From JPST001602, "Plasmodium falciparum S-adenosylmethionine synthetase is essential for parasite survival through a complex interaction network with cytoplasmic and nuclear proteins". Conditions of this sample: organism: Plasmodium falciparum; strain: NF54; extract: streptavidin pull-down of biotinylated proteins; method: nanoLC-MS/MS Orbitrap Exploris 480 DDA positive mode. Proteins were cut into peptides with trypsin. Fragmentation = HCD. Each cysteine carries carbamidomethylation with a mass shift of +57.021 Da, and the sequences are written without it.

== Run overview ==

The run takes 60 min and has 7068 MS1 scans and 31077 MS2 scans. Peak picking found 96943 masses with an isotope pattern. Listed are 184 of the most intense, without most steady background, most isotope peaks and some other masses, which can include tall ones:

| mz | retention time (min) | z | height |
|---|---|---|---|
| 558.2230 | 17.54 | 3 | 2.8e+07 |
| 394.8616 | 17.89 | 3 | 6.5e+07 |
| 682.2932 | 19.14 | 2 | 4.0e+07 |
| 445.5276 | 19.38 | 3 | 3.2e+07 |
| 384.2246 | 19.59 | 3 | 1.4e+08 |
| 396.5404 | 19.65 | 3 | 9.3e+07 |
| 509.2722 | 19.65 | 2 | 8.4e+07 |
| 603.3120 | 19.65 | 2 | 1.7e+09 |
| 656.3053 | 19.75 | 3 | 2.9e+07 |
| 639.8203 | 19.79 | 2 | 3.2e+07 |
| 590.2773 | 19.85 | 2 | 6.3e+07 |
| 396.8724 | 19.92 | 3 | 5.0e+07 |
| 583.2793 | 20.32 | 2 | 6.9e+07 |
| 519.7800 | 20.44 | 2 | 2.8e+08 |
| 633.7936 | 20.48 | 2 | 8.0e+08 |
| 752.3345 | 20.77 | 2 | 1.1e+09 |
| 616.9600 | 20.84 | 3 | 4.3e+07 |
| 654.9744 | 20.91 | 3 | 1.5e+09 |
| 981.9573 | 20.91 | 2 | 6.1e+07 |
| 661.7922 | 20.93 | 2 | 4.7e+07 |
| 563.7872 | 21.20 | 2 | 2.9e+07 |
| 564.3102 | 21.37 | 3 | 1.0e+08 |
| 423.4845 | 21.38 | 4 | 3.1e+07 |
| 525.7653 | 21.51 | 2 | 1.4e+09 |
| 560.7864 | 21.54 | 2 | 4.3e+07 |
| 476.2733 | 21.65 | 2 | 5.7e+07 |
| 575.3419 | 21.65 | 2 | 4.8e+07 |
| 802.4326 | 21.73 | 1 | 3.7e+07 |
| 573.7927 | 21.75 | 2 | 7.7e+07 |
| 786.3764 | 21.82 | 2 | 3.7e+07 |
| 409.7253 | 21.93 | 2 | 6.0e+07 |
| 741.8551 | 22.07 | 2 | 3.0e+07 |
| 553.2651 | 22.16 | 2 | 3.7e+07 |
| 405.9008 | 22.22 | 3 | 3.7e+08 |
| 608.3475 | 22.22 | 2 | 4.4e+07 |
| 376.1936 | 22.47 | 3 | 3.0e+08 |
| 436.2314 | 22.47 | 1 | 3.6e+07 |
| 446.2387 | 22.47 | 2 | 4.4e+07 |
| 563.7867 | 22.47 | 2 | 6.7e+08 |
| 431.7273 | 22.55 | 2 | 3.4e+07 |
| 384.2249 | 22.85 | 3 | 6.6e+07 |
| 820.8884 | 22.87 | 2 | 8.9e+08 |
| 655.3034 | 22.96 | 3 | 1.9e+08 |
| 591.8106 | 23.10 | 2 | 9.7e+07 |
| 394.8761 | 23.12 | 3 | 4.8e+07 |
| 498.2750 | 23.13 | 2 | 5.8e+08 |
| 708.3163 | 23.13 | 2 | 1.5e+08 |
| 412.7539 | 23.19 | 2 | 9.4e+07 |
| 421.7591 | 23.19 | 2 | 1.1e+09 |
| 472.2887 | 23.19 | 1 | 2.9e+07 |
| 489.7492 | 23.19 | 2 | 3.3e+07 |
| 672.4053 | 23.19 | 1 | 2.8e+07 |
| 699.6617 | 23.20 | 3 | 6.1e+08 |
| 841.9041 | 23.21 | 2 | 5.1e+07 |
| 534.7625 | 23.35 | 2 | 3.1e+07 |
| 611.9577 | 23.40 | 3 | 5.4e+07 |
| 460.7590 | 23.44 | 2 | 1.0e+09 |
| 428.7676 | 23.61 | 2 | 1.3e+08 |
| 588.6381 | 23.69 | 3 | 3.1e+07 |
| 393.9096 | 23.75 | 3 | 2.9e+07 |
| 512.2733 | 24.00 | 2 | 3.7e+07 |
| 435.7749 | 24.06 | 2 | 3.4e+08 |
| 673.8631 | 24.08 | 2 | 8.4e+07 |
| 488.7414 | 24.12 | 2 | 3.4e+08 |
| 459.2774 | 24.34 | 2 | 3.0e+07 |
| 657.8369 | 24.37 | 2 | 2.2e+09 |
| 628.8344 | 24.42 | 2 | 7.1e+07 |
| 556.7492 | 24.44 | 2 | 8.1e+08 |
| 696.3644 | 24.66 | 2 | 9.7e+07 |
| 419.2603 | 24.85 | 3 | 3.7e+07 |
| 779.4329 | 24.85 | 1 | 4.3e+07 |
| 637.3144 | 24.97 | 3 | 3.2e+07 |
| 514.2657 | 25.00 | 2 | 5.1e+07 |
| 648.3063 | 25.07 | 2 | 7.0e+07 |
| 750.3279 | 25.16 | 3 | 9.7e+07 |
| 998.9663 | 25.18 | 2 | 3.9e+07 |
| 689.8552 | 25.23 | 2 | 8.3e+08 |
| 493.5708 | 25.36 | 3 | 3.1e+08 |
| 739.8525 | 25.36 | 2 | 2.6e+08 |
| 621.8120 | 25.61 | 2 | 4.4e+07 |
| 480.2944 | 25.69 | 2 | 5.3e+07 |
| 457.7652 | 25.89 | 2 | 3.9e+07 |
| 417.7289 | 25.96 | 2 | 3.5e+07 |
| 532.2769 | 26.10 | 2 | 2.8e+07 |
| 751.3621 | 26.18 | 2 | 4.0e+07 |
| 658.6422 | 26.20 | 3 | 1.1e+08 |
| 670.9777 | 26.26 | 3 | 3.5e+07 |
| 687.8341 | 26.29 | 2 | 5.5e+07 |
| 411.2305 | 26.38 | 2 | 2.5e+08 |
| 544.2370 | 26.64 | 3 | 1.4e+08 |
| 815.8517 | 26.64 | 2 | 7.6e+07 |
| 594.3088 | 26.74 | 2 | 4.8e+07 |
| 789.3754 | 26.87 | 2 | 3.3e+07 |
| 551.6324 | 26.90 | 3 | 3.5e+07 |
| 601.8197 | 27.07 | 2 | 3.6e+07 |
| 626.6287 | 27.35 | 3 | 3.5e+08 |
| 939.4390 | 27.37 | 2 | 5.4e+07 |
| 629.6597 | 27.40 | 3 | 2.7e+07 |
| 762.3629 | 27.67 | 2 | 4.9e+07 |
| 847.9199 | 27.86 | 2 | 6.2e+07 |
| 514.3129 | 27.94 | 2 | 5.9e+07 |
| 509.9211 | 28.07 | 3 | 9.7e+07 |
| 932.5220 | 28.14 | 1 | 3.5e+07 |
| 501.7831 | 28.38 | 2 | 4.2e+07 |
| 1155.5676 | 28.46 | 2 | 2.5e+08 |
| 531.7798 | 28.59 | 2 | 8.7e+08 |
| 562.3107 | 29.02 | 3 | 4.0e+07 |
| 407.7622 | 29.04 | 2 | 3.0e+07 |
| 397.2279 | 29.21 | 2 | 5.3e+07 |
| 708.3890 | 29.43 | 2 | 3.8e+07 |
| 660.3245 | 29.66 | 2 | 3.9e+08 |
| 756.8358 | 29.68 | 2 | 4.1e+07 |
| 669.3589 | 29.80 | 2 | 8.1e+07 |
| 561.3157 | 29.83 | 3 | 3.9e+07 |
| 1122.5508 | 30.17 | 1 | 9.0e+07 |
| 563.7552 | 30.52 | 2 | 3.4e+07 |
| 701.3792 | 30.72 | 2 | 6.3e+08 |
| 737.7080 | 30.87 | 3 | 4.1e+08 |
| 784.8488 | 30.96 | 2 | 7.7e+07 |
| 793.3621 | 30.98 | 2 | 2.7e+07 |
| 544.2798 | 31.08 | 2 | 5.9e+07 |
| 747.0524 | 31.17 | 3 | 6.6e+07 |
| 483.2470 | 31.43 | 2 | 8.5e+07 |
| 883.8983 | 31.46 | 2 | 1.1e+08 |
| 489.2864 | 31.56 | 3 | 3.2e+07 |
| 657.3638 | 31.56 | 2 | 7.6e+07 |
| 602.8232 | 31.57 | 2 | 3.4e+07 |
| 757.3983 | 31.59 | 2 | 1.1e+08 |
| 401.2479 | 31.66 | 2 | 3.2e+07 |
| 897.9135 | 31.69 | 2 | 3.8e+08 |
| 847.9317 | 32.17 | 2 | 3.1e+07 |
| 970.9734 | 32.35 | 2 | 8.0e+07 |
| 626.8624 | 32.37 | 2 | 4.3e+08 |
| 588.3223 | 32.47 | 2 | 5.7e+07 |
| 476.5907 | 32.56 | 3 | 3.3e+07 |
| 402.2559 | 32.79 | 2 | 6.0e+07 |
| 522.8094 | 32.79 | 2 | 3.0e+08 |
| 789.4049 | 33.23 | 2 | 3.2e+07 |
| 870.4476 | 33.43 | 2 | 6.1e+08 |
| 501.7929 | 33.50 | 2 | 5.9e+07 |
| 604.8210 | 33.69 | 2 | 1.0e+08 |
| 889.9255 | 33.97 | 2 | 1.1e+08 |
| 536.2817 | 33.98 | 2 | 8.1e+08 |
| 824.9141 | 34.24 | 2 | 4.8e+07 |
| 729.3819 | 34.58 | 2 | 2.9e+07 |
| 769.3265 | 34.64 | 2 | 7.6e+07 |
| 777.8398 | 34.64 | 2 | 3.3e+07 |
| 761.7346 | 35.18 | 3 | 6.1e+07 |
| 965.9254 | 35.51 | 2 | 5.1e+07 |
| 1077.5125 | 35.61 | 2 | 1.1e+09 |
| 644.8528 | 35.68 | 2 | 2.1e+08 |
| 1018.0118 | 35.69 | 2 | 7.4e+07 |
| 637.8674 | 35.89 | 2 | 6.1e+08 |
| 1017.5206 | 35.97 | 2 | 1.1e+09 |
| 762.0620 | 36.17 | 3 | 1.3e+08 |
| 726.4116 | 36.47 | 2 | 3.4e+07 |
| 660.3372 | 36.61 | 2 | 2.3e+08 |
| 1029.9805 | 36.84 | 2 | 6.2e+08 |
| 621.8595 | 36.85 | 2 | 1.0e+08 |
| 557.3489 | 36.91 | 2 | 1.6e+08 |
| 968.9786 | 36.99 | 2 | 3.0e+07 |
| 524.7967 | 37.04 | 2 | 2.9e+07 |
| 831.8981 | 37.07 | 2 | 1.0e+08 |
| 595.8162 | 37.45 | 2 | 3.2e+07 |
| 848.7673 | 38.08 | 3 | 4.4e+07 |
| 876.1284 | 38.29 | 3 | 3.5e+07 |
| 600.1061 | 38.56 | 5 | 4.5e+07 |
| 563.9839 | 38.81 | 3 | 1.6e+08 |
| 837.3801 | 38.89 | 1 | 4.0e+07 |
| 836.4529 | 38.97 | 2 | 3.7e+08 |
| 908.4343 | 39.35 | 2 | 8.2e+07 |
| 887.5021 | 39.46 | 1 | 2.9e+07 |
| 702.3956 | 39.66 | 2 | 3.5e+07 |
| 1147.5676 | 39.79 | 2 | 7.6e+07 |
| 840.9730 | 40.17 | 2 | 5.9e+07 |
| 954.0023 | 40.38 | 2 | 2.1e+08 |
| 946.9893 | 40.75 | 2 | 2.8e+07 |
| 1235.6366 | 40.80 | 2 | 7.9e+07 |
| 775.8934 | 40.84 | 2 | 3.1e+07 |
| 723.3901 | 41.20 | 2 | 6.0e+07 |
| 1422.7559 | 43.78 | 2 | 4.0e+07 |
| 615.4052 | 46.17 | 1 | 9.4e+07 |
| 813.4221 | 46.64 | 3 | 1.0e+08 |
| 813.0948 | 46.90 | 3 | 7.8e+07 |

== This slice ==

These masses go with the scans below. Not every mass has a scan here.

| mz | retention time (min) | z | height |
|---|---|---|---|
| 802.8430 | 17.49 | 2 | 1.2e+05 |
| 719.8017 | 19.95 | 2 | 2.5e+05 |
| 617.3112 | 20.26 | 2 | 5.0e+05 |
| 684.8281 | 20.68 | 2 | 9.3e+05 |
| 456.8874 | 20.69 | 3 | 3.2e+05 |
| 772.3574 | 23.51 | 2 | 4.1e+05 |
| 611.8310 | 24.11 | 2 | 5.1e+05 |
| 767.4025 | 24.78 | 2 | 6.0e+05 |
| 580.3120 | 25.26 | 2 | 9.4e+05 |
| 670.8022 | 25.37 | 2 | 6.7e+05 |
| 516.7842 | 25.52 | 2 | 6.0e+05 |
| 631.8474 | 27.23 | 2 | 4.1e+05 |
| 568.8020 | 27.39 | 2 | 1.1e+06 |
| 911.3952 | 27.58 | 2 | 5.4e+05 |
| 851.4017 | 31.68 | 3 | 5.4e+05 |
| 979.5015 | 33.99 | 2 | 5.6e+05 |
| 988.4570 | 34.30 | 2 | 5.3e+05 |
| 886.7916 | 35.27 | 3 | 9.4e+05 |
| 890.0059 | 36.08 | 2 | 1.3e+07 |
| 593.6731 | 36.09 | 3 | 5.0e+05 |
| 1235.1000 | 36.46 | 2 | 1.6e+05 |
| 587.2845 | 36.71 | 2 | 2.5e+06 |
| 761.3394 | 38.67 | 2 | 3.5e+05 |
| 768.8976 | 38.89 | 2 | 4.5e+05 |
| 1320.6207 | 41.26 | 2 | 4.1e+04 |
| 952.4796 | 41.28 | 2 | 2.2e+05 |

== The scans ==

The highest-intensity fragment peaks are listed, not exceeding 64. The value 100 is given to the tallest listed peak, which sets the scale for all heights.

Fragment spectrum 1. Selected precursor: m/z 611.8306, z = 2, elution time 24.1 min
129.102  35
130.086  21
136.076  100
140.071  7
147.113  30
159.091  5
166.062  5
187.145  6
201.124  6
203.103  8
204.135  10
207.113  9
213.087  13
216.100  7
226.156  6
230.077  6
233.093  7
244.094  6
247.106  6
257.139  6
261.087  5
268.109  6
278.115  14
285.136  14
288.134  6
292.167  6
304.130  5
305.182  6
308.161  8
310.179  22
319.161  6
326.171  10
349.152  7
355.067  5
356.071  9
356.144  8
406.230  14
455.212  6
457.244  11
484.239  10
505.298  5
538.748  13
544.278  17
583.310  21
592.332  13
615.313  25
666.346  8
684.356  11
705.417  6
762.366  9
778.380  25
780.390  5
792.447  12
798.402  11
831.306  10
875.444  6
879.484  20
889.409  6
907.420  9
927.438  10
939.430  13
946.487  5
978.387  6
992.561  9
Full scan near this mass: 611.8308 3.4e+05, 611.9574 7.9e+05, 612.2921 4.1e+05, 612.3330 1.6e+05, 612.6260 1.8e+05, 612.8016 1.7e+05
Proposed sequence: ETLSSLSVTTGK
Est. probability: 99%
Assigned peaks:
y(1)-H2O+: 129.102
y(1)-NH3+: 130.086
y(1)+: 147.113
a(2)+: 203.103
y(2)+: 204.135
b(2)-H2O+: 213.087
y(3)+: 305.182
b(3)-H2O+: 326.171
y(4)+: 406.230
y(5)+: 505.298
y(6)+: 592.332
y(7)+: 705.417
y(8)+: 792.447
y(9)+: 879.484
y(10)+: 992.561
Likely co-fragmented peptide: KPEEVTNEEYASFYK, 3+, precursor 611.96. Ions: b(2)+ 226.156, y(2)+ 310.179, y(3)+ 457.244, b(4)+ 484.239, y(4)+ 544.278, b(5)+ 583.310, y(5)+ 615.313, b(6)+ 684.356, y(6)+ 778.380, b(7)+ 798.402, y(7)+ 907.420, b(8)+ 927.438

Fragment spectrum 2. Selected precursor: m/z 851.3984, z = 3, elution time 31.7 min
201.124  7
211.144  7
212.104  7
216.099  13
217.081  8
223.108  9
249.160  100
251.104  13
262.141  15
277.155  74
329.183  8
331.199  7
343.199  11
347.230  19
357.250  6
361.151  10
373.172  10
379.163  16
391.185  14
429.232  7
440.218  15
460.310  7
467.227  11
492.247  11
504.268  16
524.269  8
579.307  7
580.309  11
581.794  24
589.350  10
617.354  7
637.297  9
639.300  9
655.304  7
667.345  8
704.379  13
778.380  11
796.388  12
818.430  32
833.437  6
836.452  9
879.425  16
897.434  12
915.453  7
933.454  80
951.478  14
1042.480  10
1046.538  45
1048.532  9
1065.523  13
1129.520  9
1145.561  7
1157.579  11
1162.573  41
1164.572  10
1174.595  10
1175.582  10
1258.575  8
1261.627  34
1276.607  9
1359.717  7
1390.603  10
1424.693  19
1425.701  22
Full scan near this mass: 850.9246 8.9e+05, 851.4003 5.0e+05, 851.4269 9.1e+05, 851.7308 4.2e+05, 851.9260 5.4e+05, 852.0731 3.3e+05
Proposed sequence: TIHDLSETYSENPNDDNFLSLK
Est. probability: 99%
Assigned peaks:
y(3)+: 347.230
b(8)-H2O++: 440.218
y(4)+: 460.310
b(4)+: 467.227
y(9)-H2O++: 524.269
b(5)+: 580.309
y(10)++: 581.794
b(6)+: 667.345
b(7)-H2O+: 778.380
b(7)+: 796.388
y(7)-H2O+: 818.430
y(7)+: 836.452
b(8)-H2O+: 879.425
b(8)+: 897.434
y(8)-H2O+: 933.454
y(8)+: 951.478
b(9)-H2O+: 1042.480
y(9)+: 1065.523
b(10)-H2O+: 1129.520
y(10)-NH3+: 1145.561
y(10)+: 1162.573
b(11)-H2O+: 1258.575
y(11)+: 1276.607
b(12)+: 1390.603

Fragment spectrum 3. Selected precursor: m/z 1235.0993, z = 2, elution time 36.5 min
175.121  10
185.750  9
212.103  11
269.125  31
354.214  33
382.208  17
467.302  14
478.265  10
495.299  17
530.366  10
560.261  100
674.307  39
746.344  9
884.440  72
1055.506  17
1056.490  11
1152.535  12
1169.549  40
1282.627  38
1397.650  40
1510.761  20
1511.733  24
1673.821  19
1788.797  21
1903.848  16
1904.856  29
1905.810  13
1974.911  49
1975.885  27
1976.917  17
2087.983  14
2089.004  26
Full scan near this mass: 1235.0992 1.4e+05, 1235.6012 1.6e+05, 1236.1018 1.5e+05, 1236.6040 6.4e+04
Proposed sequence: GPNILADDYLDINGNPINPQCR
Est. probability: 99%
Assigned peaks:
y(1)+: 175.121
internal-PN: 212.103
b(3)+: 269.125
a(4)+: 354.214
b(4)+: 382.208
b(5)-NH3+: 478.265
b(5)+: 495.299
y(4)+: 560.261
y(5)+: 674.307
y(7)+: 884.440
y(9)+: 1055.506
y(10)-NH3+: 1152.535
y(10)+: 1169.549
y(11)+: 1282.627
y(12)+: 1397.650
y(13)+: 1510.761
y(14)+: 1673.821
y(16)+: 1903.848
y(16)+ iso1: 1904.856
y(17)+: 1974.911
y(18)+: 2087.983

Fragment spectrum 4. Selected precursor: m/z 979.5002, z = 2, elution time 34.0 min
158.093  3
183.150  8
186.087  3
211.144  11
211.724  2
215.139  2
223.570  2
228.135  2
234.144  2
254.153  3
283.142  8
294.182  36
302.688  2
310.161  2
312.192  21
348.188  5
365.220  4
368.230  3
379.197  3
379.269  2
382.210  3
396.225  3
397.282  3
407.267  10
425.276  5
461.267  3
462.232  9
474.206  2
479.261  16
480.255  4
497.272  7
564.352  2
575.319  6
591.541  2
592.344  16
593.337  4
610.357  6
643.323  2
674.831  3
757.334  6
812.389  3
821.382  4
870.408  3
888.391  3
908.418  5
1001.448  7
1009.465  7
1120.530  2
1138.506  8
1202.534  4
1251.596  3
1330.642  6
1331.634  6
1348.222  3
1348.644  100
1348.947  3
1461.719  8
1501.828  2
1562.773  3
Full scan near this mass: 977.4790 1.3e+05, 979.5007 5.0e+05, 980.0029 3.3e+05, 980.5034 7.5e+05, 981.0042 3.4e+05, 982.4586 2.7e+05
Proposed sequence: NAPLTIPIETSNDMINSK
Est. probability: 99%
Assigned peaks:
a(2)+: 158.093
internal-PL-CO: 183.150
b(2)+: 186.087
internal-PL: 211.144
internal-LT: 215.139
internal-IN: 228.135
y(2)+: 234.144
b(3)+: 283.142
internal-PLT-H2O: 294.182
internal-PLT: 312.192
y(3)+: 348.188
a(4)+: 368.230
b(4)-NH3+: 379.197
b(4)+: 396.225
internal-PLTI: 425.276
y(4)+: 461.267
internal-NDMI: 474.206
b(5)-H2O+: 479.261
b(5)+: 497.272
b(6)-H2O+: 592.344
b(6)-NH3+: 593.337
b(6)+: 610.357
y(12)++: 674.831
y(7)+: 821.382
y(8)+: 908.418
y(9)+: 1009.465
y(10)+: 1138.506
y(11)+: 1251.596
y(12)-H2O+: 1330.642
y(12)+: 1348.644
y(13)+: 1461.719
y(14)+: 1562.773

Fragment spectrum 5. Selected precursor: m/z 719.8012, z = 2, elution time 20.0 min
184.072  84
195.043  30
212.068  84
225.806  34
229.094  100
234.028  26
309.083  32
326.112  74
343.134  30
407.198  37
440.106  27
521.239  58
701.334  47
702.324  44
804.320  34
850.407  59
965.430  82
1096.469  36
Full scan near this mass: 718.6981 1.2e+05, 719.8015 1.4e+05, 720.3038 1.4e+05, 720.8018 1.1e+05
Proposed sequence: NNNMDESINMEK
Est. probability: 99%
Assigned peaks:
b(2)-NH3+: 212.068
b(2)+: 229.094
b(3)-NH3+: 326.112
b(3)+: 343.134
y(3)+: 407.198
y(4)+: 521.239
y(7)+: 850.407
y(8)+: 965.430
y(9)+: 1096.469

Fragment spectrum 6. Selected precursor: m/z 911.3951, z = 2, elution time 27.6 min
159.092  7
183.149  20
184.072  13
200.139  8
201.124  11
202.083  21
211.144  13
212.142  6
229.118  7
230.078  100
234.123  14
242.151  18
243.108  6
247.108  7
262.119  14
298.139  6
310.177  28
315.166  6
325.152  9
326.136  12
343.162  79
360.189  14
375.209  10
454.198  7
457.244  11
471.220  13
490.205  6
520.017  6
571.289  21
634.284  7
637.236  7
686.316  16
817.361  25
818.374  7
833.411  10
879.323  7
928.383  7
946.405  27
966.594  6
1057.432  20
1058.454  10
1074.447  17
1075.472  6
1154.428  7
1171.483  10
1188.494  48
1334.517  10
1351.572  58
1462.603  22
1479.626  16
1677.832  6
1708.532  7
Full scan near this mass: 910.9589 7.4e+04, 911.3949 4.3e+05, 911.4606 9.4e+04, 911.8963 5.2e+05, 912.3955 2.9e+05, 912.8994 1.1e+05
Proposed sequence: NDLQYNQEMDNFYK
Est. probability: 99%
Assigned peaks:
internal-DL-CO: 201.124
a(2)+: 202.083
internal-DL: 229.118
b(2)+: 230.078
internal-NF-CO: 234.123
internal-LQ: 242.151
internal-NQ: 243.108
internal-NF: 262.119
y(2)+: 310.177
a(3)+: 315.166
b(3)-H2O+: 325.152
b(3)-NH3+: 326.136
b(3)+: 343.162
b(4)-NH3+: 454.198
y(3)+: 457.244
b(4)+: 471.220
y(4)+: 571.289
b(5)+: 634.284
y(5)+: 686.316
y(6)+: 817.361
y(7)-H2O+: 928.383
y(7)+: 946.405
y(8)-NH3+: 1057.432
y(8)+: 1074.447
y(9)-NH3+: 1171.483
y(9)+: 1188.494
y(10)+: 1351.572
y(11)-NH3+: 1462.603
y(11)+: 1479.626

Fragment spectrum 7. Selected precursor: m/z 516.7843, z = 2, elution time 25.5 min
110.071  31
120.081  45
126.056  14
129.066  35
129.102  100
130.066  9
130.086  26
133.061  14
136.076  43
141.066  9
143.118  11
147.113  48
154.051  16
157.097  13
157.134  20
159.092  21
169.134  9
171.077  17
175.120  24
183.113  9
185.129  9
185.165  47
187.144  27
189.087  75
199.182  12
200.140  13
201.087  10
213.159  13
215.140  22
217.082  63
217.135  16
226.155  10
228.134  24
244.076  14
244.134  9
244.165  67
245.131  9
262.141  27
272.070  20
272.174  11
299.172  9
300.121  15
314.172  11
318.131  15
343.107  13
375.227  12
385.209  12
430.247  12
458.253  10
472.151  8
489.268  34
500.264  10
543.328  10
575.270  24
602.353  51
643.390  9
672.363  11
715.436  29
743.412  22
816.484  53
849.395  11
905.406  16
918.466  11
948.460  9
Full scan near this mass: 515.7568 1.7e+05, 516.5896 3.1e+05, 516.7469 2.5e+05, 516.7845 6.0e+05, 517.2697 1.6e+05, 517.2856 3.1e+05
Proposed sequence: SETLINIDK
Est. probability: 99%
Assigned peaks:
y(1)-H2O+: 129.102
y(1)-NH3+: 130.086
y(1)+: 147.113
a(2)+: 189.087
b(2)+: 217.082
y(2)+: 262.141
b(3)-H2O+: 300.121
b(3)+: 318.131
y(3)+: 375.227
y(4)+: 489.268
y(5)+: 602.353
y(6)+: 715.436
y(7)+: 816.484

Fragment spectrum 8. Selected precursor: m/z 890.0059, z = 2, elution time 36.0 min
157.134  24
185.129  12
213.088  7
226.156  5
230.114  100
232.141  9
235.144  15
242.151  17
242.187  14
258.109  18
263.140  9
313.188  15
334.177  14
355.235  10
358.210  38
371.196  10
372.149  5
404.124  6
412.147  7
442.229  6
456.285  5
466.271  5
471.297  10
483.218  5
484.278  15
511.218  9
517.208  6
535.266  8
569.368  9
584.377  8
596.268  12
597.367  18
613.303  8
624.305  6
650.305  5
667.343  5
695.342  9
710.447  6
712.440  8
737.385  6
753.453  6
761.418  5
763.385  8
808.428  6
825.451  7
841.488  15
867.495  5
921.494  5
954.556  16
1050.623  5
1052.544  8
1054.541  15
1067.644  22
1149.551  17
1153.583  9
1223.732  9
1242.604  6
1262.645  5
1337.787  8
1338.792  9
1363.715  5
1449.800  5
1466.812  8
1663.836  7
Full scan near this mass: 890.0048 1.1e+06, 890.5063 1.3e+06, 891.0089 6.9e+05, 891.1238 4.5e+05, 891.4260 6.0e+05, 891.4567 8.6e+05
Proposed sequence: ALQENGVLLEGALLKPN
Est. probability: 99%
Assigned peaks:
a(2)+: 157.134
b(2)+: 185.129
y(2)-NH3+: 213.088
internal-KP: 226.156
y(2)+: 230.114
internal-LQ: 242.151
internal-LK: 242.187
internal-QE: 258.109
b(3)+: 313.188
internal-GALL: 355.235
y(3)+: 358.210
internal-LQE: 371.196
b(4)+: 442.229
y(4)+: 471.297
y(5)+: 584.377
b(6)-NH3+: 596.268
b(6)+: 613.303
b(7)-NH3+: 695.342
y(7)+: 712.440
b(8)-NH3+: 808.428
b(8)+: 825.451
y(8)+: 841.488
b(9)-NH3+: 921.494
y(9)+: 954.556
y(10)-NH3+: 1050.623
y(10)+: 1067.644
y(12)+: 1223.732
y(13)+: 1337.787
y(13)+ iso1: 1338.792
y(14)-NH3+: 1449.800
y(14)+: 1466.812

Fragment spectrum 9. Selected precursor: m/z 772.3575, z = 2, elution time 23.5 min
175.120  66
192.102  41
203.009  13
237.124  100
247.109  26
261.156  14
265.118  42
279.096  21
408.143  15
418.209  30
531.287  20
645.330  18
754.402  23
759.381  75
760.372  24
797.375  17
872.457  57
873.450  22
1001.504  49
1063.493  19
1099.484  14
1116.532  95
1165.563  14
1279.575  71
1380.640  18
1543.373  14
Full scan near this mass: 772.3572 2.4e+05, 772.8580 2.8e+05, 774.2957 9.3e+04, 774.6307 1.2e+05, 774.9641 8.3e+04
Proposed sequence: YTYDEINNIQDR
Est. probability: 99%
Assigned peaks:
y(1)+: 175.120
a(2)+: 237.124
b(2)-H2O+: 247.109
b(2)+: 265.118
internal-YD: 279.096
internal-YDE: 408.143
y(3)+: 418.209
y(4)+: 531.287
y(5)+: 645.330
y(6)+: 759.381
y(7)+: 872.457
y(8)+: 1001.504
y(9)-NH3+: 1099.484
y(9)+: 1116.532
y(10)+: 1279.575
y(11)+: 1380.640

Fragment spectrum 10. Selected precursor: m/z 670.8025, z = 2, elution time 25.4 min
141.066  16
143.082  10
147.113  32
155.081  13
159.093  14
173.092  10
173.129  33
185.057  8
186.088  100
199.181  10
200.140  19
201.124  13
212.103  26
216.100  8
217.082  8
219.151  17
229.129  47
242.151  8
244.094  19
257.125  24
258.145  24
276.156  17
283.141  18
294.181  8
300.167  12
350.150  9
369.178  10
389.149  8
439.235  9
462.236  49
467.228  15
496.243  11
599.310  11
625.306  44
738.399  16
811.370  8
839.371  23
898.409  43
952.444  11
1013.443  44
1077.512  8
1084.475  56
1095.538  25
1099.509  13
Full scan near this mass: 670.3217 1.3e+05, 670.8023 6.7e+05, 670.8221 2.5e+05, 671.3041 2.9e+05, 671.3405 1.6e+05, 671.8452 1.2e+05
Proposed sequence: AGGAADCLYWEK
Est. probability: 99%
Assigned peaks:
internal-AA: 143.082
y(1)+: 147.113
W immonium: 159.093
b(3)+: 186.088
a(4)+: 229.129
b(4)+: 257.125
y(2)-H2O+: 258.145
y(2)+: 276.156
internal-YW: 350.150
internal-DCL: 389.149
y(3)+: 462.236
y(4)+: 625.306
y(6)+: 898.409
y(7)+: 1013.443
y(8)+: 1084.475

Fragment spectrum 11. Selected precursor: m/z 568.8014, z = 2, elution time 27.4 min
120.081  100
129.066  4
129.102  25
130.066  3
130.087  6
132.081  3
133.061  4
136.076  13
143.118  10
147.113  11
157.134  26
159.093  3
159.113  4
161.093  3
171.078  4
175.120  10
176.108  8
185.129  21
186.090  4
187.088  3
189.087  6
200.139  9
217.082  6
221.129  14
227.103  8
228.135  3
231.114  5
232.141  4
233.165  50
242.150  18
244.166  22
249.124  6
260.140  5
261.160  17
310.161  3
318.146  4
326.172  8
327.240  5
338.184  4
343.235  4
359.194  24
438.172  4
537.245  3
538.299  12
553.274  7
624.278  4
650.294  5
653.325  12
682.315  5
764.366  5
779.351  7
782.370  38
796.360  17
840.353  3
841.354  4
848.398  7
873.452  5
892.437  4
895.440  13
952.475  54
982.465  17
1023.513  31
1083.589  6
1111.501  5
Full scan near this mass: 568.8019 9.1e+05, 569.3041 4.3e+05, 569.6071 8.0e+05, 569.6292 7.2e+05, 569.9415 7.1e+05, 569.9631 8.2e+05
Proposed sequence: IAGIEDSLYR
Est. probability: 99%
Assigned peaks:
Y immonium: 136.076
a(2)+: 157.134
y(1)+: 175.120
b(2)+: 185.129
b(3)+: 242.150
y(2)+: 338.184
y(4)+: 538.299
y(5)+: 653.325
y(6)-H2O+: 764.366
y(6)+: 782.370
y(8)+: 952.475
y(9)+: 1023.513

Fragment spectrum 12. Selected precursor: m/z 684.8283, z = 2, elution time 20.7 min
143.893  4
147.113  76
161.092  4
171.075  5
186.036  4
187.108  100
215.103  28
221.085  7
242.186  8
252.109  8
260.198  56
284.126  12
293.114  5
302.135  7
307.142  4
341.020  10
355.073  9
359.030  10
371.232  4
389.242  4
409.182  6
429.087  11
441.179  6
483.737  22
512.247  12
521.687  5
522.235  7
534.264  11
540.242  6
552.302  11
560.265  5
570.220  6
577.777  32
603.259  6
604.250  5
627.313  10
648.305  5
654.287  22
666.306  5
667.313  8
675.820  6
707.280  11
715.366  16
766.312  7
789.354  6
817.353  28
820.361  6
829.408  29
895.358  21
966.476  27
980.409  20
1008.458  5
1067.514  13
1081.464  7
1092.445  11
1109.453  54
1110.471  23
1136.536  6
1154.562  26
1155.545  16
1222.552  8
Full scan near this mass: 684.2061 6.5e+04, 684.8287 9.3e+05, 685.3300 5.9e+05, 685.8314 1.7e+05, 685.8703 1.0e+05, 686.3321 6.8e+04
Proposed sequence: DVSTHNYYEIK
Est. probability: 99%
Assigned peaks:
y(1)+: 147.113
a(2)+: 187.108
b(2)+: 215.103
y(2)-H2O+: 242.186
internal-HN: 252.109
y(2)+: 260.198
b(3)-H2O+: 284.126
internal-YE: 293.114
b(3)+: 302.135
y(3)-H2O+: 371.232
y(3)+: 389.242
b(7)++: 409.182
internal-NYY: 441.179
y(7)++: 483.737
a(5)+: 512.247
b(5)-H2O+: 522.235
y(8)++: 534.264
b(5)+: 540.242
y(4)+: 552.302
internal-NYYE: 570.220
y(9)++: 577.777
b(10)-NH3++: 603.259
y(10)++: 627.313
b(6)+: 654.287
parent-H2O++: 675.820
y(5)+: 715.366
a(7)+: 789.354
b(7)+: 817.353
y(6)+: 829.408
y(7)+: 966.476
b(8)+: 980.409
y(8)+: 1067.514
a(9)+: 1081.464
b(9)-NH3+: 1092.445
b(9)+: 1109.453
y(9)-H2O+: 1136.536
y(9)+: 1154.562
b(10)+: 1222.552

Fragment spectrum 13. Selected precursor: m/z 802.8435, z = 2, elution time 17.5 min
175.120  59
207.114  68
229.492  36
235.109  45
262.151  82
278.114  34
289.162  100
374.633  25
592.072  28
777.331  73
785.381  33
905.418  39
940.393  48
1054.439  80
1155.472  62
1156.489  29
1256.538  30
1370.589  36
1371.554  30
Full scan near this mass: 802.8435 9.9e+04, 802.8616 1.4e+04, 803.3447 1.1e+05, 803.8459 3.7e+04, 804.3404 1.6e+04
Proposed sequence: AYNTTNYCNVDNR
Est. probability: 99%
Assigned peaks:
y(1)+: 175.120
a(2)+: 207.114
b(2)+: 235.109
internal-YN: 278.114
y(2)+: 289.162
y(6)+: 777.331
y(7)+: 940.393
y(8)+: 1054.439
y(9)+: 1155.472
y(10)+: 1256.538
y(11)+: 1370.589

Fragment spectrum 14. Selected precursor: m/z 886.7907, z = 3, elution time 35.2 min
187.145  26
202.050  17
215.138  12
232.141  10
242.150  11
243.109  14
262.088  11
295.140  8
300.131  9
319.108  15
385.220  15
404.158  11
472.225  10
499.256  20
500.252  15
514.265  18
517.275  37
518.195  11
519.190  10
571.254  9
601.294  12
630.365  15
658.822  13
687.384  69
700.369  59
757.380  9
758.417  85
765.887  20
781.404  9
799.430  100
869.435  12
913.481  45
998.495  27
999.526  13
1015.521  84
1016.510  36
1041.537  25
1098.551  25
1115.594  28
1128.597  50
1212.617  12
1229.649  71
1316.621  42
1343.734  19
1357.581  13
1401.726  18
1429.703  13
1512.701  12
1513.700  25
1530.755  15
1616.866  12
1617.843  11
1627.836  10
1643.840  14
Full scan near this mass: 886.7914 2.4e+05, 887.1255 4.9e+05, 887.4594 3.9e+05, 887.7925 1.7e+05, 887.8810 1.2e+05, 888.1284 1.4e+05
Proposed sequence: RVEESVVNQGW[Dioxidation]ITLQEAGINLDR
Est. probability: 90%
Assigned peaks:
internal-IT-CO: 187.145
internal-IT: 215.138
internal-LQ: 242.150
internal-NQ: 243.109
internal-NQG: 300.131
b(3)+: 385.220
internal-QGW[Dioxidation]: 404.158
y(4)-H2O+: 499.256
y(4)-NH3+: 500.252
b(4)+: 514.265
y(4)+: 517.275
b(5)+: 601.294
y(5)+: 630.365
b(11)++: 658.822
y(6)+: 687.384
b(6)+: 700.369
b(13)-NH3++: 757.380
y(7)+: 758.417
b(13)++: 765.887
b(7)+: 799.430
y(8)-H2O+: 869.435
b(8)+: 913.481
y(9)-NH3+: 998.495
y(9)+: 1015.521
b(9)+: 1041.537
b(10)+: 1098.551
y(10)+: 1128.597
y(11)-NH3+: 1212.617
y(11)+: 1229.649
b(11)+: 1316.621
b(12)+: 1429.703
b(13)-NH3+: 1513.700
b(13)+: 1530.755
y(14)+: 1617.843
b(14)+: 1643.840

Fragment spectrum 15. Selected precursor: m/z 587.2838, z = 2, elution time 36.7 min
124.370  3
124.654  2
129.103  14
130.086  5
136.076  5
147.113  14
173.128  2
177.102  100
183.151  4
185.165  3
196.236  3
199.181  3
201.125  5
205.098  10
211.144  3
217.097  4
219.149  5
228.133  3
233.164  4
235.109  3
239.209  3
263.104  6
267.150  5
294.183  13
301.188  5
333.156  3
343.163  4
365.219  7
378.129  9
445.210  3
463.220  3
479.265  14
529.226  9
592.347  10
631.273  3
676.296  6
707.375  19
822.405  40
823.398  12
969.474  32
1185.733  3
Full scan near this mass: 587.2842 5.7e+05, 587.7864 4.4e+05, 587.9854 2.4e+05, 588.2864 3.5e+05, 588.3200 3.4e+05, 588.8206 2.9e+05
Proposed sequence: GFFDDINAFK
Est. probability: 99%
Assigned peaks:
y(1)-H2O+: 129.103
y(1)-NH3+: 130.086
y(1)+: 147.113
a(2)+: 177.102
b(2)+: 205.098
internal-IN: 228.133
internal-FD-CO: 235.109
internal-FD: 263.104
y(2)+: 294.183
internal-NAF: 333.156
internal-DIN: 343.163
y(3)+: 365.219
internal-FDD: 378.129
y(4)+: 479.265
y(5)+: 592.347
y(6)+: 707.375
y(7)+: 822.405
y(8)+: 969.474

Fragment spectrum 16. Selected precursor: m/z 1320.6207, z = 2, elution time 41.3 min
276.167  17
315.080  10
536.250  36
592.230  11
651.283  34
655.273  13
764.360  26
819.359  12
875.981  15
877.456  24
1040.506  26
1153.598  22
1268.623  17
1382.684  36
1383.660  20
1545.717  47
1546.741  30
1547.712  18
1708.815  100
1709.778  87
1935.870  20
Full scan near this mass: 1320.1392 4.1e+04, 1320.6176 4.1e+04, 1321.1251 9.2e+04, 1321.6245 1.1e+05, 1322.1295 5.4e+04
Proposed sequence: LFGGSNENIYYNDIYLLDMETR
Est. probability: 99%
Assigned peaks:
y(2)+: 276.167
y(4)+: 536.250
y(5)+: 651.283
y(6)+: 764.360
b(8)+: 819.359
y(7)+: 877.456
y(8)+: 1040.506
y(9)+: 1153.598
y(10)+: 1268.623
y(11)+: 1382.684
y(12)+: 1545.717
y(13)+: 1708.815

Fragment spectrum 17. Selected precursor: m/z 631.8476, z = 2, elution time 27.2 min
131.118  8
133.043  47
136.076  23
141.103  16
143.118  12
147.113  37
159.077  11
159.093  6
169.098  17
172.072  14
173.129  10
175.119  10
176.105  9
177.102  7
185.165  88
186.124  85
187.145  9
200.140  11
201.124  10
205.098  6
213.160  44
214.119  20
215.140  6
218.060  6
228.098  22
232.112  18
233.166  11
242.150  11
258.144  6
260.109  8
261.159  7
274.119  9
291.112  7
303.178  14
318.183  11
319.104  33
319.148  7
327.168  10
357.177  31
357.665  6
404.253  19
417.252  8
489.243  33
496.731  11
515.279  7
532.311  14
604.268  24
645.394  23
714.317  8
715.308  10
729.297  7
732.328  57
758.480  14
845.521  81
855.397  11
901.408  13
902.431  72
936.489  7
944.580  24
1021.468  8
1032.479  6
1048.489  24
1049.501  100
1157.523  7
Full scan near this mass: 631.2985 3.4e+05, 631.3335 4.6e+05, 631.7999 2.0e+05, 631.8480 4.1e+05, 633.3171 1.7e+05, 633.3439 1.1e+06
Proposed sequence: TGCVSIIQSGLK
Est. probability: 99%
Assigned peaks:
C(cam) immonium: 133.043
y(1)+: 147.113
b(2)+: 159.077
internal-SGL: 258.144
a(3)+: 291.112
b(3)+: 319.104
y(4)+: 404.253
y(5)-NH3+: 515.279
y(5)+: 532.311
y(6)+: 645.394
y(7)+: 758.480
y(9)+: 944.580

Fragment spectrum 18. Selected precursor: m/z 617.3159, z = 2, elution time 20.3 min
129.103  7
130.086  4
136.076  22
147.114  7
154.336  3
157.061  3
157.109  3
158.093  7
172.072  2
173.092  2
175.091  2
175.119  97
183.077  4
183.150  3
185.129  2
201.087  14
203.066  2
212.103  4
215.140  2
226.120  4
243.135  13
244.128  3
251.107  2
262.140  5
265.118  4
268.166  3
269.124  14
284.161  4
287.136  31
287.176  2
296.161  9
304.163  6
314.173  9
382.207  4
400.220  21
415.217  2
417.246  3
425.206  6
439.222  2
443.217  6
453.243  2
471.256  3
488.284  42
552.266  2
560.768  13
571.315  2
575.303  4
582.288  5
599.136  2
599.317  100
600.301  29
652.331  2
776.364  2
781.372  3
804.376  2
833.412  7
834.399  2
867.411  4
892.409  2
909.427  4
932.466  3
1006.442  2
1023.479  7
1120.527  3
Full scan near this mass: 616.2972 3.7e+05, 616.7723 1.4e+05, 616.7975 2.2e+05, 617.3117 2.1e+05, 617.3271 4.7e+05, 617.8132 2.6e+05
Proposed sequence: LPNQENLYDK
Est. probability: 90%
Assigned peaks:
y(1)-H2O+: 129.103
y(1)-NH3+: 130.086
Y immonium: 136.076
y(1)+: 147.114
a(2)+: 183.150
y(2)-H2O+: 244.128
y(2)+: 262.140
y(3)+: 425.206
b(4)+: 453.243
y(9)++: 560.768
b(5)+: 582.288
y(5)+: 652.331
y(6)+: 781.372
y(7)-NH3+: 892.409
y(7)+: 909.427
y(8)-NH3+: 1006.442
y(8)+: 1023.479
y(9)+: 1120.527

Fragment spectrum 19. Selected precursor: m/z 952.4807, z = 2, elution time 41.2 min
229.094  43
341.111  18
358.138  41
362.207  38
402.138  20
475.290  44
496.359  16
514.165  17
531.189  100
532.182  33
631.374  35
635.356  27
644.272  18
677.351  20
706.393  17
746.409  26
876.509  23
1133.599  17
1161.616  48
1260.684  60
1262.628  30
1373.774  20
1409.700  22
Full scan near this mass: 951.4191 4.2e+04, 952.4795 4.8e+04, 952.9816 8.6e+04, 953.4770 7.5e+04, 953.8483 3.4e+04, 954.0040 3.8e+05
Proposed sequence: [Acetyl]-MNNEIVNSTIDGVLNTK
Est. probability: 99%
Assigned peaks:
internal-NN: 229.094
internal-NNE: 358.138
y(3)+: 362.207
y(4)+: 475.290
b(4)-NH3+: 514.165
b(4)+: 531.189
y(6)+: 631.374
b(5)+: 644.272
y(7)+: 746.409
y(11)+: 1161.616
y(12)+: 1260.684
y(13)+: 1373.774

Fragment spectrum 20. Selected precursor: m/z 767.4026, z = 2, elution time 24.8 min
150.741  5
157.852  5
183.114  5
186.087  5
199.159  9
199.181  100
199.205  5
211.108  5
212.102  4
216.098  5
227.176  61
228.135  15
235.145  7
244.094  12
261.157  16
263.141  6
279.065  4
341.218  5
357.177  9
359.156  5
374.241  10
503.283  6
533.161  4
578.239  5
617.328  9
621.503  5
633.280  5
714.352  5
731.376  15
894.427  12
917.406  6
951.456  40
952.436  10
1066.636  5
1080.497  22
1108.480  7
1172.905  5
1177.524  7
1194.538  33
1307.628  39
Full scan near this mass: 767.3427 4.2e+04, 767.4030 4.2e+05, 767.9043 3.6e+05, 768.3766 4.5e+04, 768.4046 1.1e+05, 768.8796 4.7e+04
Proposed sequence: IILNEGYNNEINK
Est. probability: 99%
Assigned peaks:
a(2)+: 199.181
internal-NE-CO: 216.098
b(2)+: 227.176
internal-LN: 228.135
internal-NE: 244.094
y(2)+: 261.157
internal-ILN: 341.218
internal-LNE: 357.177
y(3)+: 374.241
y(4)+: 503.283
y(5)+: 617.328
y(6)-NH3+: 714.352
y(6)+: 731.376
y(7)+: 894.427
y(8)+: 951.456
y(9)+: 1080.497
y(10)-NH3+: 1177.524
y(10)+: 1194.538
y(11)+: 1307.628

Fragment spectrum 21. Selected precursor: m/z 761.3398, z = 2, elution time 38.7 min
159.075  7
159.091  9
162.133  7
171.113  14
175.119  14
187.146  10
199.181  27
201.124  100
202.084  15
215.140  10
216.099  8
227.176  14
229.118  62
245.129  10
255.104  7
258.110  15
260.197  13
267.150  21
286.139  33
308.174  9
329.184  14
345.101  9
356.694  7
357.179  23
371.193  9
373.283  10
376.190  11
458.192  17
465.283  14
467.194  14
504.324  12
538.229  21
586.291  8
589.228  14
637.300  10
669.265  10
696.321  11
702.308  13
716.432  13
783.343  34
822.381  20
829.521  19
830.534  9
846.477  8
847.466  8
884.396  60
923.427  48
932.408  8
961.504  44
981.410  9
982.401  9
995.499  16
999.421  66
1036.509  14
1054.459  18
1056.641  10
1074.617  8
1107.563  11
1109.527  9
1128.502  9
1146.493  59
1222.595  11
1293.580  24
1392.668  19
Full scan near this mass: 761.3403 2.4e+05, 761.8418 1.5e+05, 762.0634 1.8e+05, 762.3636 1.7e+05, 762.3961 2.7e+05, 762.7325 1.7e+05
Proposed sequence: DLFFDTSFNMER
Est. probability: 99%
Assigned peaks:
y(1)+: 175.119
a(2)+: 201.124
b(2)+: 229.118
b(3)+: 376.190
y(5)+: 696.321
y(6)+: 783.343
y(7)+: 884.396
y(8)-H2O+: 981.410
y(8)-NH3+: 982.401
y(8)+: 999.421
y(9)+: 1146.493
y(10)+: 1293.580

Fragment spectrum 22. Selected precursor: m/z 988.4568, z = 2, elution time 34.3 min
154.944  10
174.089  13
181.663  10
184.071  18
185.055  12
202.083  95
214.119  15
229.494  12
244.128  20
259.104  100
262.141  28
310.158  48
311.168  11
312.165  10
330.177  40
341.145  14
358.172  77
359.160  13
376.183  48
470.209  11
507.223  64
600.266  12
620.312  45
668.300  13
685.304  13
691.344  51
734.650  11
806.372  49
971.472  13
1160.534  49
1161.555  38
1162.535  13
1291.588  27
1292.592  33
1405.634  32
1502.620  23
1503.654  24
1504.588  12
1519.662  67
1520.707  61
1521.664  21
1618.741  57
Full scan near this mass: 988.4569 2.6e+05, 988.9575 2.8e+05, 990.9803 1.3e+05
Proposed sequence: NSGVVNNMK[Biotin]DALMNDK
Est. probability: 90%
Assigned peaks:
a(2)+: 174.089
b(2)-H2O+: 184.071
b(2)-NH3+: 185.055
b(2)+: 202.083
internal-VN: 214.119
y(2)-H2O+: 244.128
b(3)+: 259.104
y(2)+: 262.141
a(4)+: 330.177
b(4)-NH3+: 341.145
b(4)+: 358.172
y(3)-NH3+: 359.160
y(3)+: 376.183
internal-K[Biotin]D: 470.209
y(4)+: 507.223
internal-NMK[Biotin]: 600.266
y(5)+: 620.312
b(7)-NH3+: 668.300
y(6)+: 691.344
y(7)+: 806.372
y(8)+: 1160.534
y(9)+: 1291.588
y(9)+ iso1: 1292.592
y(10)+: 1405.634
y(11)+: 1519.662
y(12)+: 1618.741

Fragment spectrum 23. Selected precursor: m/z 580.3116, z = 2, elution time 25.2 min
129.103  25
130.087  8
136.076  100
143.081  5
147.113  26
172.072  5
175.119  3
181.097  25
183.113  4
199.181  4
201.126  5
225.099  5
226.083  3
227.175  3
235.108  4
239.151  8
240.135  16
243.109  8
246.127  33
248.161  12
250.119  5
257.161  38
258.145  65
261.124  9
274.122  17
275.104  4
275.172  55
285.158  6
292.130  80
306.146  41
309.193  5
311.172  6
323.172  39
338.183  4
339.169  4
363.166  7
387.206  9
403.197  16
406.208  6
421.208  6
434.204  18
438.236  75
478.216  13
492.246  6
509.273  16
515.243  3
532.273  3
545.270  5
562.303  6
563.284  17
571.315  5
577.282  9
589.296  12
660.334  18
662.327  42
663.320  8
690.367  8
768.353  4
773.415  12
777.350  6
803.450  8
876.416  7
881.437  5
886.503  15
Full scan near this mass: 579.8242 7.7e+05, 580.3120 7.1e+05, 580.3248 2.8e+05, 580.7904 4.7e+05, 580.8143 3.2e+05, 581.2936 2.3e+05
Proposed sequence: CILLAGPSGSGK
Est. probability: 98%
Assigned peaks:
y(1)-H2O+: 129.103
y(1)-NH3+: 130.087
y(1)+: 147.113
a(2)+: 246.127
b(2)+: 274.122
b(3)+: 387.206
y(6)-NH3+: 515.243
y(6)+: 532.273
y(7)+: 589.296
y(8)+: 660.334
y(9)+: 773.415
y(10)+: 886.503
Likely co-fragmented peptide: QNIIIVDDTK, 2+, precursor 579.82. Ions: b(2)+ 243.109, y(2)+ 248.161, y(4)+ 478.216, y(5)+ 577.282, y(6)+ 690.367, y(7)+ 803.450

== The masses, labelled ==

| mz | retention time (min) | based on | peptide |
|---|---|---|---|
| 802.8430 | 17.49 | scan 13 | AYNTTNYCNVDNR |
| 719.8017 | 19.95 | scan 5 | NNNMDESINMEK |
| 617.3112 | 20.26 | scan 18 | LPNQENLYDK |
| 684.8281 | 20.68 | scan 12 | DVSTHNYYEIK |
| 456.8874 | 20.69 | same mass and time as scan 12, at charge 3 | DVSTHNYYEIK |
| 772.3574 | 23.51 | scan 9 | YTYDEINNIQDR |
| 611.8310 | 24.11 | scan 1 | ETLSSLSVTTGK |
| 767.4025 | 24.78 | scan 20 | IILNEGYNNEINK |
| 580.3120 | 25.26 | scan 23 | CILLAGPSGSGK |
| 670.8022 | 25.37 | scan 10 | AGGAADCLYWEK |
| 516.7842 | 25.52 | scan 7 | SETLINIDK |
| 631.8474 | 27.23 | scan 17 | TGCVSIIQSGLK |
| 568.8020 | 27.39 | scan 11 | IAGIEDSLYR |
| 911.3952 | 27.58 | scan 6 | NDLQYNQEMDNFYK |
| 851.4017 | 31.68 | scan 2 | TIHDLSETYSENPNDDNFLSLK |
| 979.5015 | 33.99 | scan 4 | NAPLTIPIETSNDMINSK |
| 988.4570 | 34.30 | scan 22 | NSGVVNNMK[Biotin]DALMNDK |
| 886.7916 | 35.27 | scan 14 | RVEESVVNQGW[Dioxidation]ITLQEAGINLDR |
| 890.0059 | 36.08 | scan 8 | ALQENGVLLEGALLKPN |
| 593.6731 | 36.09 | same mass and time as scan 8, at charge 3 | ALQENGVLLEGALLKPN |
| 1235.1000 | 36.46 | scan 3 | GPNILADDYLDINGNPINPQCR |
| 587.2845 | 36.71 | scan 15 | GFFDDINAFK |
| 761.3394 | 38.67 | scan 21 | DLFFDTSFNMER |
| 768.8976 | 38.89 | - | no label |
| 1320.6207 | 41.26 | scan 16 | LFGGSNENIYYNDIYLLDMETR |
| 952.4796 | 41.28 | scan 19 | [Acetyl]-MNNEIVNSTIDGVLNTK |